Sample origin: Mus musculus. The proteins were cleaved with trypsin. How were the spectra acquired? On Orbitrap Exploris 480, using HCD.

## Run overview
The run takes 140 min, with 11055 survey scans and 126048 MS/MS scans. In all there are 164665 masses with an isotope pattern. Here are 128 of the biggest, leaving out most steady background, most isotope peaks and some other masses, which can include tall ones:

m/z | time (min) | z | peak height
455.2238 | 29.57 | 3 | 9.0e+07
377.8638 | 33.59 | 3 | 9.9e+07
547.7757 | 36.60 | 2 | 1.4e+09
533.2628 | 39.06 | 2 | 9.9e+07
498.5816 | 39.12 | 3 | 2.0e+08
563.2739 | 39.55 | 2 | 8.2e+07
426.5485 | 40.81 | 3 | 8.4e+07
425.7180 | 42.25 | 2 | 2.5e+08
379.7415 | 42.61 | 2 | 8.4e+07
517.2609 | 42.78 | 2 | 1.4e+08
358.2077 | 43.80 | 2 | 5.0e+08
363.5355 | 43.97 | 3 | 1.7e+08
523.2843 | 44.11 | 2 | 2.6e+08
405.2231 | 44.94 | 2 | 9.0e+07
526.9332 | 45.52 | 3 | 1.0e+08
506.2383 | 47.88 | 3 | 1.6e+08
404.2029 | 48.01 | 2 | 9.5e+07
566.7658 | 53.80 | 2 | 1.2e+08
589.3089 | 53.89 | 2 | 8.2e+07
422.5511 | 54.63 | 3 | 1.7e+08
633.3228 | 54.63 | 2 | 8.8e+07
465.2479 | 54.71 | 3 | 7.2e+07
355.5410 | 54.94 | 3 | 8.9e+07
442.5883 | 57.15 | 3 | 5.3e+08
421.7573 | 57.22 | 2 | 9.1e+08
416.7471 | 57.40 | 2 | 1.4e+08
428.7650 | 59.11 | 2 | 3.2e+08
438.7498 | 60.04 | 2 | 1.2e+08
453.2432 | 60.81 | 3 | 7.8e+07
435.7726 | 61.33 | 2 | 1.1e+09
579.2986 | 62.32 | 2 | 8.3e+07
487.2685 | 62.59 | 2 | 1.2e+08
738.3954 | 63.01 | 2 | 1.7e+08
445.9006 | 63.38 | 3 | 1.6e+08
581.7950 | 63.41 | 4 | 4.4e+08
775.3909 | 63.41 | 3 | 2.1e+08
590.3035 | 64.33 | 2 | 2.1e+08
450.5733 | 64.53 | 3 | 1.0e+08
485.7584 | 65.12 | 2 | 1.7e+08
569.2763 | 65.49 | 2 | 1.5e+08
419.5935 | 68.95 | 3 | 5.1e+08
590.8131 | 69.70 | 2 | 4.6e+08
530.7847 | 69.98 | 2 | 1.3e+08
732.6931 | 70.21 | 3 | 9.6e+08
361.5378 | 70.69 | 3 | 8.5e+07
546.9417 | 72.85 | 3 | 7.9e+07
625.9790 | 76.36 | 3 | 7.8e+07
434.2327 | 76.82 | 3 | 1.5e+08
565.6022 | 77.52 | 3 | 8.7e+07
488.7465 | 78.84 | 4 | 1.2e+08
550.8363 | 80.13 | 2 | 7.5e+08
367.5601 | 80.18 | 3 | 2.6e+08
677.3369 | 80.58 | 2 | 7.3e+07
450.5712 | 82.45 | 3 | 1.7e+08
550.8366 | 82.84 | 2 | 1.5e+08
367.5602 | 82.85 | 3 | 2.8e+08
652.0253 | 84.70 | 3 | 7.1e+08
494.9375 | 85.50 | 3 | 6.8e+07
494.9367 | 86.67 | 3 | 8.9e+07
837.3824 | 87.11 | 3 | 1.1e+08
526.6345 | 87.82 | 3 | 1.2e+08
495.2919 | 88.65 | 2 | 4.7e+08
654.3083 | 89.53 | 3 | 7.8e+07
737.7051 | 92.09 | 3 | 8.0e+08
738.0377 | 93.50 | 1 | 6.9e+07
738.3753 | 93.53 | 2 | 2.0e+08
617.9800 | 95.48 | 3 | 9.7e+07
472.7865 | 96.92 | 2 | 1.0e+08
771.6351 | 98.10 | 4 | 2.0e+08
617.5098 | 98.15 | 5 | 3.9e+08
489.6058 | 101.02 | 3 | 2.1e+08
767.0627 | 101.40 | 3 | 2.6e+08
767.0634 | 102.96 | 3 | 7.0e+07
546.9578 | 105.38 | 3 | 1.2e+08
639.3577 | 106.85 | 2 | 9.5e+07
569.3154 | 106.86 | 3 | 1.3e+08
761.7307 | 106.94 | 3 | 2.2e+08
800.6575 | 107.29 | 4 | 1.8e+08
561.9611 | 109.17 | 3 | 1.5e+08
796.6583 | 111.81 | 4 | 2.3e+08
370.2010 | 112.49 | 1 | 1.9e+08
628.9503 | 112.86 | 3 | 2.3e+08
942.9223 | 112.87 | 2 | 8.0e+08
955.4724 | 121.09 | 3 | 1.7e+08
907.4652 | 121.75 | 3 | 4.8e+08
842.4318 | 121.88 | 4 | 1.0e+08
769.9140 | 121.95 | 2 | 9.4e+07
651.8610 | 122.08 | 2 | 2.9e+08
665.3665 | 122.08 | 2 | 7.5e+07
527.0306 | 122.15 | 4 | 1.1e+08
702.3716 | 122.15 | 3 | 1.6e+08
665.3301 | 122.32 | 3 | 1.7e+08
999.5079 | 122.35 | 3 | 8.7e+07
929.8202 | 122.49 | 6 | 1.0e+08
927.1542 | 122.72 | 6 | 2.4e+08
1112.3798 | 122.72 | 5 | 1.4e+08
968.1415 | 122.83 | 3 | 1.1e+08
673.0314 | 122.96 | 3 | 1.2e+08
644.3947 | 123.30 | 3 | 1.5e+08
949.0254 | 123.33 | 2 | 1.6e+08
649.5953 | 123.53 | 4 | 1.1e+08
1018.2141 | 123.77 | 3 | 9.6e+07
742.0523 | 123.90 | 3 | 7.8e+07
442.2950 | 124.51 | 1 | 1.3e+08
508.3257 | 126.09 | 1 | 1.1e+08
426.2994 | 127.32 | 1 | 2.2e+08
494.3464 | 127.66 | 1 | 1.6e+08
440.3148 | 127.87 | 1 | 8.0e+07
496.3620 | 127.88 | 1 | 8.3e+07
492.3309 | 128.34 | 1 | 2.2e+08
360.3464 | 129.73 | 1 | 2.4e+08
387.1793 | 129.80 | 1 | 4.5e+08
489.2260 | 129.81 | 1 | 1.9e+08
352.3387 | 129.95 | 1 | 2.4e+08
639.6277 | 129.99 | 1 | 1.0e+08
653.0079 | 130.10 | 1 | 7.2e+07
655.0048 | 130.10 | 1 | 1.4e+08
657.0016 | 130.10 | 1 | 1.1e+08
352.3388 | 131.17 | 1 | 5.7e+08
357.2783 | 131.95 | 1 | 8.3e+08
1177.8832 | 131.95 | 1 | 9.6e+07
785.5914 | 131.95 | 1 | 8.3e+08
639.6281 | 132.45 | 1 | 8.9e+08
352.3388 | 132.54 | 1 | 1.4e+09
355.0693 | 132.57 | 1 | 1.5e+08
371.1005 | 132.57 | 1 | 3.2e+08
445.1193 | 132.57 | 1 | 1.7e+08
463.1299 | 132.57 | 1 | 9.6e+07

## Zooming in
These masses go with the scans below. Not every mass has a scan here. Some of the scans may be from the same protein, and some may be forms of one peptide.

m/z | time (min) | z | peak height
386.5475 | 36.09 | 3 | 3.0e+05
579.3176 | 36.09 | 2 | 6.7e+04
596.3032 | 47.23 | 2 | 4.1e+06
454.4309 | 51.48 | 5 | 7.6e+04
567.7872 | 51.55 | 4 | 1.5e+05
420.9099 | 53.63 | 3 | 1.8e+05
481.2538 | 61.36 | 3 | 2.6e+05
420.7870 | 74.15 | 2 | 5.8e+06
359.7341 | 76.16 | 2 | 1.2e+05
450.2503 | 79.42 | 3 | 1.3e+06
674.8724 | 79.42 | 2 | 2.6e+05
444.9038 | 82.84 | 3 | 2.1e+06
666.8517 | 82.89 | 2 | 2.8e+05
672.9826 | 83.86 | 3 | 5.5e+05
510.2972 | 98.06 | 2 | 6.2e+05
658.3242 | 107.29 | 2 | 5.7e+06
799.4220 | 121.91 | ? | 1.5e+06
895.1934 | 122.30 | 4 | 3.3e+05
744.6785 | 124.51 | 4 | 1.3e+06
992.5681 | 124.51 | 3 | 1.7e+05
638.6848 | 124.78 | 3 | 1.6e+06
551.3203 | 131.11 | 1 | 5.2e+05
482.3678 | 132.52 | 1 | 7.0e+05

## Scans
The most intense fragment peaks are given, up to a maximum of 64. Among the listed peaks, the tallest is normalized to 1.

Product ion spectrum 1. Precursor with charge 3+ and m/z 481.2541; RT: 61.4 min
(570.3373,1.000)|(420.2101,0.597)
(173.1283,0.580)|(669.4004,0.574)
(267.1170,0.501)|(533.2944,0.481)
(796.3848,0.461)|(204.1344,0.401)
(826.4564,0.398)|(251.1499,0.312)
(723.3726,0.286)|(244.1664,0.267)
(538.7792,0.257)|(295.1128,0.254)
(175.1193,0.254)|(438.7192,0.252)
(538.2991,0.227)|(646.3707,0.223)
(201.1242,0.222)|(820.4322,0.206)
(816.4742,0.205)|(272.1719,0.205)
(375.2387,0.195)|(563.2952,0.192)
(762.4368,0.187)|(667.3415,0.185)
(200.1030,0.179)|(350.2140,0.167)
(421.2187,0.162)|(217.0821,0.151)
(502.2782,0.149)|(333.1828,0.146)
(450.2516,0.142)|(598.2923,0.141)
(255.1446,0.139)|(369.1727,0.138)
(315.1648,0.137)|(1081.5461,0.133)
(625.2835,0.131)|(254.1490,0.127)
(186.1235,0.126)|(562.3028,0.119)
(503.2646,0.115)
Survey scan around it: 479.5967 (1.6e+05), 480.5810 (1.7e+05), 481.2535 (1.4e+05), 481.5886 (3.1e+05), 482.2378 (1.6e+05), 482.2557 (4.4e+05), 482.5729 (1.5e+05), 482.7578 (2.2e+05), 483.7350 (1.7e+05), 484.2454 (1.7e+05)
Best match: HLVTSEELISEGK (0.99)
What each peak is: 204.1344 (y(2)+); 420.2101 (y(4)+); 533.2944 (y(5)+); 646.3707 (y(6)+); 251.1499 (b(2)+); 350.2140 (b(3)+); 538.2991 (b(5)+); 667.3415 (b(6)+); 796.3848 (b(7)+); 186.1235 (y(2)-H2O+); 315.1648 (y(3)-H2O+)

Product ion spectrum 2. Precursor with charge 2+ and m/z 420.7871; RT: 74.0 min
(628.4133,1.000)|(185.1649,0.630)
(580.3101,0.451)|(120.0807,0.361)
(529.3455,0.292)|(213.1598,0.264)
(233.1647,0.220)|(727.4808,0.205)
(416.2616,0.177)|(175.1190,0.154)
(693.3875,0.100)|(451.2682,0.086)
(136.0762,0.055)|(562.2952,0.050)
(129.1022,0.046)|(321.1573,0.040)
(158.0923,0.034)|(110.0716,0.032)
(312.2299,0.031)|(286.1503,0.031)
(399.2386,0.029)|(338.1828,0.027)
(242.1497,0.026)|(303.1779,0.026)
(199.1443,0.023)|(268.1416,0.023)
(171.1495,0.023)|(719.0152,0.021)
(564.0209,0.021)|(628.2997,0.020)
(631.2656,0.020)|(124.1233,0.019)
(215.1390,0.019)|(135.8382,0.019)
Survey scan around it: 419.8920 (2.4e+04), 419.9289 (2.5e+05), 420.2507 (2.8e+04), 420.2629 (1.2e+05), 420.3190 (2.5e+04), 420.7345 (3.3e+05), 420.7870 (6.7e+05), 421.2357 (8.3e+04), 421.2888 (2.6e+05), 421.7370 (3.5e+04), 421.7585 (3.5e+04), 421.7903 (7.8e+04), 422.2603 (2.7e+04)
Best match: IVVLLQR (0.95)
What each peak is: 175.1190 (y(1)+); 303.1779 (y(2)+); 416.2616 (y(3)+); 529.3455 (y(4)+); 628.4133 (y(5)+); 727.4808 (y(6)+); 213.1598 (b(2)+); 312.2299 (b(3)+); 158.0923 (y(1)-NH3+); 286.1503 (y(2)-NH3+); 399.2386 (y(3)-NH3+); 185.1649 (a(2)+); 171.1495 (internal-VV-CO); 199.1443 (internal-VV); 242.1497 (internal-LQ)

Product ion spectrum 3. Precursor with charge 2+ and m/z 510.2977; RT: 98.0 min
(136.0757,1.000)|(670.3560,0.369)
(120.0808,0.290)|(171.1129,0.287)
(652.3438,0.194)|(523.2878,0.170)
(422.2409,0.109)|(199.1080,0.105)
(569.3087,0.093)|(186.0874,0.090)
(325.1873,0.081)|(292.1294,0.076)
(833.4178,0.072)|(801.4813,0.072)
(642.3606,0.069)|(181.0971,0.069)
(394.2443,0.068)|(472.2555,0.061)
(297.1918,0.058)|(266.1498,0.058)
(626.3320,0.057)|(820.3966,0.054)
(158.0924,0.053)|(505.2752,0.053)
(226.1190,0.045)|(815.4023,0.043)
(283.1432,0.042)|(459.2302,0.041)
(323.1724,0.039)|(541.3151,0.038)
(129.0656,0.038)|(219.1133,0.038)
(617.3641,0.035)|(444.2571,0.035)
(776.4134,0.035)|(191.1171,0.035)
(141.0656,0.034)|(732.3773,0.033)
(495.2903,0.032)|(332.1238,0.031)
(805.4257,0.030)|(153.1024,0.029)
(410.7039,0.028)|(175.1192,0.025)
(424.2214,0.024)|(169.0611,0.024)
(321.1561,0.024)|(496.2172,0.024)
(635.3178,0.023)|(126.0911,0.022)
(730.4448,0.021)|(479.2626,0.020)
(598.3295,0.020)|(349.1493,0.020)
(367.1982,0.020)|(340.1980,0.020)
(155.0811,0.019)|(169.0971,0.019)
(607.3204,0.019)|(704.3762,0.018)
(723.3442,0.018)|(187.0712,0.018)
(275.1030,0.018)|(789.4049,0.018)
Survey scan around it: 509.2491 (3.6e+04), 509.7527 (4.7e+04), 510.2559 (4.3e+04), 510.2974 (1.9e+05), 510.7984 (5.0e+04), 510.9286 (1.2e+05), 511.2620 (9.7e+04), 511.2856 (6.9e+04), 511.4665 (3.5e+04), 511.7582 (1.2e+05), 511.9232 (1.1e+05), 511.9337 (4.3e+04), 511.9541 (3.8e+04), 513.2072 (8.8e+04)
Best match: FAALEISLR (0.90)
What each peak is: 175.1192 (y(1)+); 617.3641 (y(5)+); 730.4448 (y(6)+); 801.4813 (y(7)+); 219.1133 (b(2)+); 158.0924 (y(1)-NH3+); 191.1171 (a(2)+); 120.0808 (Imm-F)

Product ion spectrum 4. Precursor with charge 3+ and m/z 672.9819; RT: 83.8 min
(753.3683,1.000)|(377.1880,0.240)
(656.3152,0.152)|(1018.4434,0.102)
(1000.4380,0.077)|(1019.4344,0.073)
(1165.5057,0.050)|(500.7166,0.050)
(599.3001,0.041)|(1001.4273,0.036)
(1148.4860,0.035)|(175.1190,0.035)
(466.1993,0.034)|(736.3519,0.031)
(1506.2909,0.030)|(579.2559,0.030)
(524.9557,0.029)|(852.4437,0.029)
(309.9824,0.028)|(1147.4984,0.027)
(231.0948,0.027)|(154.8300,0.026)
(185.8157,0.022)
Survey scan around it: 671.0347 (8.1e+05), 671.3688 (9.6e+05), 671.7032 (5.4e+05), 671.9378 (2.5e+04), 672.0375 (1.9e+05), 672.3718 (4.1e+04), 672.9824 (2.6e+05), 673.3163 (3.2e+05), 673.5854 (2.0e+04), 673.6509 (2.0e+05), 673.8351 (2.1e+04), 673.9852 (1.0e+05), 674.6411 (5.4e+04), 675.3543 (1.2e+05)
Best match: LDDKNTDESFVPGYNFR (0.90)
What each peak is: 175.1190 (y(1)+); 599.3001 (y(4)+); 656.3152 (y(5)+); 753.3683 (y(6)+); 377.1880 (y(6)++); 852.4437 (y(7)+); 466.1993 (b(8)++); 1018.4434 (b(9)+); 1165.5057 (b(10)+); 736.3519 (y(6)-NH3+); 1000.4380 (b(9)-H2O+); 500.7166 (b(9)-H2O++); 1147.4984 (b(10)-H2O+); 1148.4860 (b(10)-NH3+); 579.2559 (internal-PGYNF)

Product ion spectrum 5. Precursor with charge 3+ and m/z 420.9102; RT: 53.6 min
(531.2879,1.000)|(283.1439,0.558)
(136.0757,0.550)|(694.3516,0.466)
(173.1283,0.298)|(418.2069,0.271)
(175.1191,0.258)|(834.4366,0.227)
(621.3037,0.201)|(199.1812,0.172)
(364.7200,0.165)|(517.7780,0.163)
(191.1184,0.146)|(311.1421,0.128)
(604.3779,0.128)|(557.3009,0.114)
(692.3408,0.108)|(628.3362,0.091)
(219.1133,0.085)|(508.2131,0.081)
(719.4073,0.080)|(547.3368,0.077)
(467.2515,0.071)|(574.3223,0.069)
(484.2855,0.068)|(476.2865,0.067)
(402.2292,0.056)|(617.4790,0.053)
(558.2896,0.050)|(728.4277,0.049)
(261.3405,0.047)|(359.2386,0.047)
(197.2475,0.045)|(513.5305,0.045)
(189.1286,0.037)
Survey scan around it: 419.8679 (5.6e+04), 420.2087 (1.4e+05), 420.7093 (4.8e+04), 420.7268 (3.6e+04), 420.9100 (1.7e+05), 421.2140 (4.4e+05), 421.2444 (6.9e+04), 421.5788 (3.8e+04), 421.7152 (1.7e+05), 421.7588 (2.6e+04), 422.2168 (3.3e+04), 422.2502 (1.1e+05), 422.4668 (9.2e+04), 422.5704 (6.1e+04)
Best match: IITVDDKTSLR (0.99)
What each peak is: 175.1191 (y(1)+); 476.2865 (y(4)+); 604.3779 (y(5)+); 719.4073 (y(6)+); 834.4366 (y(7)+); 467.2515 (y(8)++); 517.7780 (y(9)++); 574.3223 (y(10)++); 199.1812 (a(2)+)

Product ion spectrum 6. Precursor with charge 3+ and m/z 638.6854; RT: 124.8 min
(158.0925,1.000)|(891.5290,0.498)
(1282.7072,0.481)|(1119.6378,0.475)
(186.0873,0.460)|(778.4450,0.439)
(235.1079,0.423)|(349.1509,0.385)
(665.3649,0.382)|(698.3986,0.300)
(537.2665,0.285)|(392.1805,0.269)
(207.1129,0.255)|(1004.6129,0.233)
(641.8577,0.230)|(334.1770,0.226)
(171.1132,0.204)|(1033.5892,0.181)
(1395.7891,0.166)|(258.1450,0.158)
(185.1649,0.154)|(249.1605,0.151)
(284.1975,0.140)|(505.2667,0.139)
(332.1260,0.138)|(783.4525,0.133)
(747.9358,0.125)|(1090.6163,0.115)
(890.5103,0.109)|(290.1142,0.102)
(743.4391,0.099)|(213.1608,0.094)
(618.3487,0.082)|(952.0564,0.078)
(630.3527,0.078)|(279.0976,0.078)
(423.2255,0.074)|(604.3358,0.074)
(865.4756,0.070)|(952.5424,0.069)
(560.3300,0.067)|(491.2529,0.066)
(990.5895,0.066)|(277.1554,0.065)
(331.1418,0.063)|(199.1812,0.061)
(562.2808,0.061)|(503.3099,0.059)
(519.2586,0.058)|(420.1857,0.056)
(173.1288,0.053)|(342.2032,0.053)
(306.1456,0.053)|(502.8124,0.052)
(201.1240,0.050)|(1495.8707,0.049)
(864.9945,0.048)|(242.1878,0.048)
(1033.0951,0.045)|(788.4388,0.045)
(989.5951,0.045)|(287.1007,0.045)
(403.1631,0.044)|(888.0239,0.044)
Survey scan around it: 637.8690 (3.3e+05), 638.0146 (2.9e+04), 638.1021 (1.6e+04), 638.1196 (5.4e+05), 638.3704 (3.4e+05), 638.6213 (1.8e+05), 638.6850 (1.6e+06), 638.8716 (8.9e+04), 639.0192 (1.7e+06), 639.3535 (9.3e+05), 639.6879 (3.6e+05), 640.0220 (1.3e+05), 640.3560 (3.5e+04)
Best match: NAYAVLYDIILKNFEK (0.99)
What each peak is: 423.2255 (y(3)+); 537.2665 (y(4)+); 665.3649 (y(5)+); 778.4450 (y(6)+); 891.5290 (y(7)+); 1004.6129 (y(8)+); 502.8124 (y(8)++); 1119.6378 (y(9)+); 560.3300 (y(9)++); 1282.7072 (y(10)+); 641.8577 (y(10)++); 1395.7891 (y(11)+); 698.3986 (y(11)++); 747.9358 (y(12)++); 783.4525 (y(13)++); 864.9945 (y(14)++); 186.0873 (b(2)+); 349.1509 (b(3)+); 420.1857 (b(4)+); 519.2586 (b(5)+); 258.1450 (y(2)-H2O+); 331.1418 (b(3)-H2O+); 332.1260 (b(3)-NH3+); 403.1631 (b(4)-NH3+); 158.0925 (a(2)+); 171.1132 (internal-AV); 185.1649 (internal-VL-CO); 207.1129 (internal-AY-CO); 213.1608 (internal-VL); 235.1079 (internal-AY); 242.1878 (internal-LK); 249.1605 (internal-LY-CO); 277.1554 (internal-LY); 279.0976 (internal-YD); 284.1975 (internal-AVL); 306.1456 (internal-AYA); 334.1770 (internal-YAV); 342.2032 (internal-DII); 392.1805 (internal-LYD); 491.2529 (internal-VLYD); 505.2667 (internal-LYDI); 503.3099 (y(8)++ isotope)

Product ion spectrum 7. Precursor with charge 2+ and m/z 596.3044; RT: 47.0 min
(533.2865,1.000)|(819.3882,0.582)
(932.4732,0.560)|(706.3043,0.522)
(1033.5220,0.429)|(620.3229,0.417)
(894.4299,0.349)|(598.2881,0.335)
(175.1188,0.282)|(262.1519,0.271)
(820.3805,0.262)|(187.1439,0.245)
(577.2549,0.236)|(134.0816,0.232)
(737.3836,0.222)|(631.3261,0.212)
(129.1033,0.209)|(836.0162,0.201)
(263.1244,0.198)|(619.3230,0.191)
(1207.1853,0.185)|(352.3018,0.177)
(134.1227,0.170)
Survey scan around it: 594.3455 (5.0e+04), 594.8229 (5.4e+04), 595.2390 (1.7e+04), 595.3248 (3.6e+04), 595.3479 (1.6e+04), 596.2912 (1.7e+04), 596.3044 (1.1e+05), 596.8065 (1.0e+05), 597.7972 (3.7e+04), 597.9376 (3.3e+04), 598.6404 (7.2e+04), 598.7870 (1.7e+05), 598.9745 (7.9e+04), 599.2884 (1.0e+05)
Best match: no confident match

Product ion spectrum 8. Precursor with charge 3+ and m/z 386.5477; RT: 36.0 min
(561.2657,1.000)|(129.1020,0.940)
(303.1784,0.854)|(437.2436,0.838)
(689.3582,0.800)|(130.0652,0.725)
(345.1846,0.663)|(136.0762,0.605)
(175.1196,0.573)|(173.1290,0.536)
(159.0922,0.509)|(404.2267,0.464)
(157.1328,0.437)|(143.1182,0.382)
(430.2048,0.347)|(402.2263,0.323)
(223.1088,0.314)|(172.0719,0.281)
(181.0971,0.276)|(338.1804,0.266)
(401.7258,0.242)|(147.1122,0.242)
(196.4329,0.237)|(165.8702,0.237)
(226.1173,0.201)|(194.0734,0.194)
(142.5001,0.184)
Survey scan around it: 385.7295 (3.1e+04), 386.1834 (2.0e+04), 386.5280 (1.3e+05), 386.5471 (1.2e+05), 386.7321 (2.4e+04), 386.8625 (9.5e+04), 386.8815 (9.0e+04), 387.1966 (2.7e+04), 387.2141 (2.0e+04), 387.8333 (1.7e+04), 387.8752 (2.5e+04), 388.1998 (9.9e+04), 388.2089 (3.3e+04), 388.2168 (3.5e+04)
Best match: NGLALKEEQR (0.99)
What each peak is: 175.1196 (y(1)+); 303.1784 (y(2)+); 561.2657 (y(4)+); 689.3582 (y(5)+); 345.1846 (y(5)++); 401.7258 (y(6)++); 437.2436 (y(7)++); 172.0719 (b(2)+); 338.1804 (b(4)-H2O+)

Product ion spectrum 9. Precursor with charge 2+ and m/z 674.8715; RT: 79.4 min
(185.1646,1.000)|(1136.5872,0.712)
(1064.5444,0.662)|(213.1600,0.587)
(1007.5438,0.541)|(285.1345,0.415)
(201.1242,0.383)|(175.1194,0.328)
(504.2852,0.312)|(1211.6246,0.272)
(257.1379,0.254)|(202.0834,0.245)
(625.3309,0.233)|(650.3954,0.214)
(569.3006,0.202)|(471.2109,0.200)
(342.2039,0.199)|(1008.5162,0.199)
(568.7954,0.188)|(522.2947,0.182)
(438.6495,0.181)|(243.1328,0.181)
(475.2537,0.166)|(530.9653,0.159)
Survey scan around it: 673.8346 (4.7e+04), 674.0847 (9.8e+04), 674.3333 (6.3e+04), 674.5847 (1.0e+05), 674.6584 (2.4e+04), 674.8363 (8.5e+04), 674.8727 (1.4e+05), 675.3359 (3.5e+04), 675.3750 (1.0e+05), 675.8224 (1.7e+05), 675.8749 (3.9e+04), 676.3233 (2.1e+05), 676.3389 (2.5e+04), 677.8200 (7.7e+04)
Best match: VLEEEVKEFVK (0.99)
What each peak is: 522.2947 (y(4)+); 650.3954 (y(5)+); 1007.5438 (y(8)+); 1136.5872 (y(9)+); 568.7954 (y(9)++); 625.3309 (y(10)++); 213.1600 (b(2)+); 342.2039 (b(3)+); 504.2852 (y(4)-H2O+); 185.1646 (a(2)+); 243.1328 (internal-LE); 569.3006 (y(9)++ isotope)

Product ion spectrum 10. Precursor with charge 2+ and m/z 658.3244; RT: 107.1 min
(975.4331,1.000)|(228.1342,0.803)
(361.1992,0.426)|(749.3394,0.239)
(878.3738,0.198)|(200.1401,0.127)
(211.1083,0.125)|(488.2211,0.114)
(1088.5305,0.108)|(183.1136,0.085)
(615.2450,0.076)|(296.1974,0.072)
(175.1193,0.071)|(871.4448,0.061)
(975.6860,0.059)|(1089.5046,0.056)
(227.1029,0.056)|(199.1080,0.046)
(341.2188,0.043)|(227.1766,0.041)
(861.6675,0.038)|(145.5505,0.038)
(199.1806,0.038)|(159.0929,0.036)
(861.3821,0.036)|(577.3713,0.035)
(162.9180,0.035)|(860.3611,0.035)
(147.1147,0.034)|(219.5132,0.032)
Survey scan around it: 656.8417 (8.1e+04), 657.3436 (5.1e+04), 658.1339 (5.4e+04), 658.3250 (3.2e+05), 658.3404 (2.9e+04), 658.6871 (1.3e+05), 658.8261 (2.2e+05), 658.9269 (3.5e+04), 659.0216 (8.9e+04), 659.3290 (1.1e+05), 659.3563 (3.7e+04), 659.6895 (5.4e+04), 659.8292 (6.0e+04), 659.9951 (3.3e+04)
Best match: LNLPESWDWR (0.99)
What each peak is: 175.1193 (y(1)+); 361.1992 (y(2)+); 749.3394 (y(5)+); 878.3738 (y(6)+); 975.4331 (y(7)+); 488.2211 (y(7)++); 228.1342 (b(2)+); 341.2188 (b(3)+); 211.1083 (b(2)-NH3+); 200.1401 (a(2)+); 199.1080 (internal-PE-CO); 227.1029 (internal-PE); 615.2450 (internal-PESWD); 159.0929 (Imm-W)

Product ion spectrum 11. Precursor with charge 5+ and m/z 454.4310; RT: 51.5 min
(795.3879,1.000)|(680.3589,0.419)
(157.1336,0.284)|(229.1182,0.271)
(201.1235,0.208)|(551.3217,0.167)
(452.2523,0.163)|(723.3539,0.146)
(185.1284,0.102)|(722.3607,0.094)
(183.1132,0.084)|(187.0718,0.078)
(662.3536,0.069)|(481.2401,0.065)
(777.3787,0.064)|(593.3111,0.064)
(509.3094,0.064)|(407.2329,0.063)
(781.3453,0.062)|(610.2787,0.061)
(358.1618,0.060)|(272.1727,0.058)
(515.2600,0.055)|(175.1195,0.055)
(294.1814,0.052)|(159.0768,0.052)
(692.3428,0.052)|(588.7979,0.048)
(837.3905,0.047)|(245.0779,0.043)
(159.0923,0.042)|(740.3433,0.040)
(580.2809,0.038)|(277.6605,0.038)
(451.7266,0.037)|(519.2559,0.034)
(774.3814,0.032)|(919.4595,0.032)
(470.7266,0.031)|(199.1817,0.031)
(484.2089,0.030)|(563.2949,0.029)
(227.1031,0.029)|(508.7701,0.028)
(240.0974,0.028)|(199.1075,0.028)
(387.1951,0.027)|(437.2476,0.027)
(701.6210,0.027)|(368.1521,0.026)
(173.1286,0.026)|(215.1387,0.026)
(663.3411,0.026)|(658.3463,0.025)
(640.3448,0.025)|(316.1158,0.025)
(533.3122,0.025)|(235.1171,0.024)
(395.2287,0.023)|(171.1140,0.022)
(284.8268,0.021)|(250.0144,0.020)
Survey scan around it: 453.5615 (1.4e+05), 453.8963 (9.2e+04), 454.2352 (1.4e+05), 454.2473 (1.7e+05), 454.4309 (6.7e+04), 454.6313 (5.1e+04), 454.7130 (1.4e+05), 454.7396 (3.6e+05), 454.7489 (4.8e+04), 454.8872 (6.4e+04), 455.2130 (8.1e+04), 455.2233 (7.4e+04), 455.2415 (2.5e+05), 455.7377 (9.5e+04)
Best match: EVEHAKIPEPTPTVDSHEPR (0.90)
What each peak is: 175.1195 (y(1)+); 272.1727 (y(2)+); 470.7266 (y(8)++); 519.2559 (y(9)++); 229.1182 (b(2)+); 358.1618 (b(3)+); 201.1235 (a(2)+)

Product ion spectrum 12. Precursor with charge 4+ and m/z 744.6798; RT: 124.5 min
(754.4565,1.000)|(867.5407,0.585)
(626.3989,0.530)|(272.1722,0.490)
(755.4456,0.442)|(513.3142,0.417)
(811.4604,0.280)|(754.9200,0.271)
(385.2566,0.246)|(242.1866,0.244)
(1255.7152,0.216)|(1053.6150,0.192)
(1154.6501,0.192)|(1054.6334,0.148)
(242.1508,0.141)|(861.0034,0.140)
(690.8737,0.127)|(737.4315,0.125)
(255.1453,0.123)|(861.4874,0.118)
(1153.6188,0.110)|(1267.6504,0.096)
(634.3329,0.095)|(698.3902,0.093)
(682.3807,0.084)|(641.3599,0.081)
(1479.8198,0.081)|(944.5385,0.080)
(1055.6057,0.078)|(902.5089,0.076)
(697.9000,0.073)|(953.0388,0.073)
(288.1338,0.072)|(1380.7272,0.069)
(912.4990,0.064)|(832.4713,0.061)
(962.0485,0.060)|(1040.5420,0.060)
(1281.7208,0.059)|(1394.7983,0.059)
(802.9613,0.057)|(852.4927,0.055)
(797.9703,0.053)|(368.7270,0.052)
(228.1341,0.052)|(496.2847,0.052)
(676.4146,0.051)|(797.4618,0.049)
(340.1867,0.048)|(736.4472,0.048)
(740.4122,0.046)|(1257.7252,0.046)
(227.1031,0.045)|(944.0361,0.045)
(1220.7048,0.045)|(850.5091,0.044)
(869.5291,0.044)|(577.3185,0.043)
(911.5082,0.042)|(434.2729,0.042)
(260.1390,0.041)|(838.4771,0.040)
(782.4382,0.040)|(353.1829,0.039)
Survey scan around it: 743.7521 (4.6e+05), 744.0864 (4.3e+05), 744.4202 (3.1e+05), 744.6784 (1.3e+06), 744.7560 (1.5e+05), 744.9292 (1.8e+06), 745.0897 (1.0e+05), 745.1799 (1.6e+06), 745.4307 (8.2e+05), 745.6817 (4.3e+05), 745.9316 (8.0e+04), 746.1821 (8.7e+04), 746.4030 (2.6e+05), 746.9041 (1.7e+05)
Best match: LKPEIKDVTEQLNLVTTWLQLQIPR (0.99)
What each peak is: 272.1722 (y(2)+); 385.2566 (y(3)+); 513.3142 (y(4)+); 626.3989 (y(5)+); 754.4565 (y(6)+); 867.5407 (y(7)+); 434.2729 (y(7)++); 1053.6150 (y(8)+); 1255.7152 (y(10)+); 242.1866 (b(2)+); 577.3185 (b(10)++); 1281.7208 (b(11)+); 641.3599 (b(11)++); 1394.7983 (b(12)+); 697.9000 (b(12)++); 754.9200 (b(13)++); 811.4604 (b(14)++); 861.0034 (b(15)++); 911.5082 (b(16)++); 962.0485 (b(17)++); 255.1453 (y(2)-NH3+); 496.2847 (y(4)-NH3+); 737.4315 (y(6)-NH3+); 850.5091 (y(7)-NH3+); 852.4927 (b(15)-NH3++); 902.5089 (b(16)-H2O++); 953.0388 (b(17)-H2O++); 740.4122 (prec-NH3++++); 227.1031 (internal-PE); 228.1341 (internal-LN); 242.1508 (internal-QL); 260.1390 (internal-TW-CO); 288.1338 (internal-TW); 340.1867 (internal-PEI); 682.3807 (internal-PEIKDV)

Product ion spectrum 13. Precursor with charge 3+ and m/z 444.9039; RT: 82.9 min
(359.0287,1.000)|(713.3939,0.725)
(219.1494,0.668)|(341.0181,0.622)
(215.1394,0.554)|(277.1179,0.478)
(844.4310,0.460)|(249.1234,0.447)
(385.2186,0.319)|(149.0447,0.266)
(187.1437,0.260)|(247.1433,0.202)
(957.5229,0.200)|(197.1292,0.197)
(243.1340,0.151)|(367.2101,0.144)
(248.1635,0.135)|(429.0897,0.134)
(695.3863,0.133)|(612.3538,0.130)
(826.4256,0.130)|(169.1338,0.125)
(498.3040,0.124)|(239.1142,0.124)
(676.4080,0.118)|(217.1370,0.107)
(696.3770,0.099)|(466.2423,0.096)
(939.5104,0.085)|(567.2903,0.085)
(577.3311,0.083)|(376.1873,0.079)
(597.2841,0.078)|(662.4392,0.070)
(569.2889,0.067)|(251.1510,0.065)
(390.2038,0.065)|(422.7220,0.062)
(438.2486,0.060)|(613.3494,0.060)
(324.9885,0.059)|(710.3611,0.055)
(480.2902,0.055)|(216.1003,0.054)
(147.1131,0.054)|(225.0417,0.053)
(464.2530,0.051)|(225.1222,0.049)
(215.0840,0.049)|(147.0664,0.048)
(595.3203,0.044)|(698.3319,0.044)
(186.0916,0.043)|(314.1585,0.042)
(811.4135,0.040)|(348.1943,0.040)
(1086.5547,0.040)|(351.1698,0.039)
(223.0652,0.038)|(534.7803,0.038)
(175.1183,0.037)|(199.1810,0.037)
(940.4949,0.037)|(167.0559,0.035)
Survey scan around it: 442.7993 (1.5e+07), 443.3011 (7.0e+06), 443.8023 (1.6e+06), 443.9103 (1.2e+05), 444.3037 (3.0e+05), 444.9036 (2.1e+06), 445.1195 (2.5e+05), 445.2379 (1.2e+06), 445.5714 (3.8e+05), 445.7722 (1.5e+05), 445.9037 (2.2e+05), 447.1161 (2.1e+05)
Best match: VFELMTNLHTK (0.99)
What each peak is: 147.1131 (y(1)+); 248.1635 (y(2)+); 385.2186 (y(3)+); 498.3040 (y(4)+); 612.3538 (y(5)+); 713.3939 (y(6)+); 844.4310 (y(7)+); 422.7220 (y(7)++); 957.5229 (y(8)+); 1086.5547 (y(9)+); 247.1433 (b(2)+); 376.1873 (b(3)+); 367.2101 (y(3)-H2O+); 480.2902 (y(4)-H2O+); 595.3203 (y(5)-NH3+); 695.3863 (y(6)-H2O+); 696.3770 (y(6)-NH3+); 826.4256 (y(7)-H2O+); 939.5104 (y(8)-H2O+); 940.4949 (y(8)-NH3+); 534.7803 (y(9)-H2O++); 219.1494 (a(2)+); 348.1943 (a(3)+); 390.2038 (internal-FEL); 466.2423 (internal-TNLH)

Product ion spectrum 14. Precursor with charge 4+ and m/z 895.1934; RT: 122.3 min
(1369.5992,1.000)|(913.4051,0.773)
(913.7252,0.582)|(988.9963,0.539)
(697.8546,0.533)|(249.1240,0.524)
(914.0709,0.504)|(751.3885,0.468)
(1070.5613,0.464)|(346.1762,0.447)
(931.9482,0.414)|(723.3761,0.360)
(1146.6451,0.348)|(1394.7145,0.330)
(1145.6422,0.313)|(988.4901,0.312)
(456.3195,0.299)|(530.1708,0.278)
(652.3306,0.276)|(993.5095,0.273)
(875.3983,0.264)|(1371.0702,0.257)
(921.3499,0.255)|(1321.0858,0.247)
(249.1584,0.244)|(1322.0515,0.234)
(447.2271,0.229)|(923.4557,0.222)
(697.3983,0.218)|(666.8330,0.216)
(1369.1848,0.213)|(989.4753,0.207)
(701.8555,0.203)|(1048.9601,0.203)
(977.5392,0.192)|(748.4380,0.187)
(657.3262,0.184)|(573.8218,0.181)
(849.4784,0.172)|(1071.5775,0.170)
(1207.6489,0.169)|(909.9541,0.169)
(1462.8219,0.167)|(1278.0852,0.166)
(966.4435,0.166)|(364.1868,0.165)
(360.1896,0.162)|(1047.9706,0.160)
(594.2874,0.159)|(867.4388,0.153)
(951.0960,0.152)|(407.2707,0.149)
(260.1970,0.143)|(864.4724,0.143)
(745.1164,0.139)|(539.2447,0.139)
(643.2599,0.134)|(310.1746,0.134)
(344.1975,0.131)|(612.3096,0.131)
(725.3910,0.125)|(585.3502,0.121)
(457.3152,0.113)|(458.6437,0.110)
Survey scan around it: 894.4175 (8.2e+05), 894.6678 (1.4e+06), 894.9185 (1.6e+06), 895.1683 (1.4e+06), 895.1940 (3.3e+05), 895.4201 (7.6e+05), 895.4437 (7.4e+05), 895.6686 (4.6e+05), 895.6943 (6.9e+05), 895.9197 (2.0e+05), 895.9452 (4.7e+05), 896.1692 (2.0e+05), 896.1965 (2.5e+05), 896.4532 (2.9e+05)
Best match: KLDTAYDELGNSGHFTLIYNQGFEIVLNDYK (0.90)
What each peak is: 310.1746 (y(2)+); 539.2447 (y(4)+); 652.3306 (y(5)+); 751.3885 (y(6)+); 864.4724 (y(7)+); 993.5095 (y(8)+); 875.3983 (b(16)++); 931.9482 (b(17)++); 988.4901 (b(18)++); 988.9963 (b(18)++ isotope)

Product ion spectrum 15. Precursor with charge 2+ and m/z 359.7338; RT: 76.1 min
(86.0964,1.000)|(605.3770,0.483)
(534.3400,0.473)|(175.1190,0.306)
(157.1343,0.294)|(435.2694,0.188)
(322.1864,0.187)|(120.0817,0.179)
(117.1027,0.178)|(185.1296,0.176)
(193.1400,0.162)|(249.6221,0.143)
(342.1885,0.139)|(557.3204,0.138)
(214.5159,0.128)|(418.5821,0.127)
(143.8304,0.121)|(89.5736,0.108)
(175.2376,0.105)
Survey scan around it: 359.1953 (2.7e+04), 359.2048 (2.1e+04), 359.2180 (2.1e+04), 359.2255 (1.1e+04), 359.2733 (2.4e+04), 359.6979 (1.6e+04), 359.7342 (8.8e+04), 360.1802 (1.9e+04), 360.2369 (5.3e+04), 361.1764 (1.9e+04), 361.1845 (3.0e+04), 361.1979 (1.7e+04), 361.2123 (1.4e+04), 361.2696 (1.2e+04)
Best match: no reliable match

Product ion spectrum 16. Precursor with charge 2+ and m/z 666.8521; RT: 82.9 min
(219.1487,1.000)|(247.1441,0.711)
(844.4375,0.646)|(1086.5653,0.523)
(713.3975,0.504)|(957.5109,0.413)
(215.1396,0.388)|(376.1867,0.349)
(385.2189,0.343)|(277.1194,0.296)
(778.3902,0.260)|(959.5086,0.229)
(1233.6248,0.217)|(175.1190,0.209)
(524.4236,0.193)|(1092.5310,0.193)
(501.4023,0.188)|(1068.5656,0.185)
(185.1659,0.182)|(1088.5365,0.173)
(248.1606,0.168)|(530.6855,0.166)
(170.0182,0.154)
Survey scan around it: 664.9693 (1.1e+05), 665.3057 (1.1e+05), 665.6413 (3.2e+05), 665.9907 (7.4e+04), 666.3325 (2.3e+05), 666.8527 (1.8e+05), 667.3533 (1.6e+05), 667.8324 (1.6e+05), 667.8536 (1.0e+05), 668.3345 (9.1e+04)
Same neutral mass as scan 13, in a different charge state and at about the same time. Recurring here: scan 13's b(2)+, b(3)+, y(2)+, y(3)+, y(6)+, y(7)+, y(8)+ and y(9)+.
Best match: VFELMTNLHTK (0.99)
What each peak is: 248.1606 (y(2)+); 385.2189 (y(3)+); 713.3975 (y(6)+); 844.4375 (y(7)+); 957.5109 (y(8)+); 1086.5653 (y(9)+); 1233.6248 (y(10)+); 247.1441 (b(2)+); 376.1867 (b(3)+); 1068.5656 (y(9)-H2O+); 219.1487 (a(2)+); 277.1194 (internal-FE)

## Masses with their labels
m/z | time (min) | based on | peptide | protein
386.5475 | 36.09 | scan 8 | NGLALKEEQR | Ikzf1
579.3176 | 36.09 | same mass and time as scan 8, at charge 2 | NGLALKEEQR | Ikzf1
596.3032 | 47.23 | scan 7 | unlabelled | -
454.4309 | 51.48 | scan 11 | EVEHAKIPEPTPTVDSHEPR | Jpt2
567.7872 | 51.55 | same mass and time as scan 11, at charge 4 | EVEHAKIPEPTPTVDSHEPR | Jpt2
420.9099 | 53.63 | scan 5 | IITVDDKTSLR | Jak1
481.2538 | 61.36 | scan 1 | HLVTSEELISEGK | Nudt5
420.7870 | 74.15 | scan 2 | IVVLLQR | Psme1
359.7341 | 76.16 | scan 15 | unlabelled | -
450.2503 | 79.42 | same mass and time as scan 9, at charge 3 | VLEEEVKEFVK | Arhgap25
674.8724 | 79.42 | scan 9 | VLEEEVKEFVK | Arhgap25
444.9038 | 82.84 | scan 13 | VFELMTNLHTK | Psme1
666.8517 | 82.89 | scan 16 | VFELMTNLHTK | Psme1
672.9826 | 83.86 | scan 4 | LDDKNTDESFVPGYNFR | P2rx7
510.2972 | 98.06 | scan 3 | FAALEISLR | Arhgap25
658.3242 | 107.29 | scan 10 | LNLPESWDWR | Ctsc
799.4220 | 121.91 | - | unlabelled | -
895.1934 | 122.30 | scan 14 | KLDTAYDELGNSGHFTLIYNQGFEIVLNDYK | Ctsc
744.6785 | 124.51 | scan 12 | LKPEIKDVTEQLNLVTTWLQLQIPR | Psme1
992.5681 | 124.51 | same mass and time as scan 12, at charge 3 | LKPEIKDVTEQLNLVTTWLQLQIPR | Psme1
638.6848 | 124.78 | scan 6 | NAYAVLYDIILKNFEK | Psme1
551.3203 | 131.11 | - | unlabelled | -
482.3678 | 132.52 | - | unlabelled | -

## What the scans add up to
- Scans 2, 6, 12, 13 and 16: 4 peptides of Proteasome activator complex subunit 1 (Psme1, P97371). These scans cover residues 110-141, 156-166 and 221-236 of its 249 residues.
- Scans 3 and 9: 2 peptides of Rho GTPase-activating protein 25 (Arhgap25, Q8BYW1). These scans cover residues 604-612 and 627-637 of its 648 residues.
- Scans 10 and 14: 2 peptides of Dipeptidyl peptidase 1 (Ctsc, P97821). These scans cover residues 70-100 and 228-237 of its 462 residues.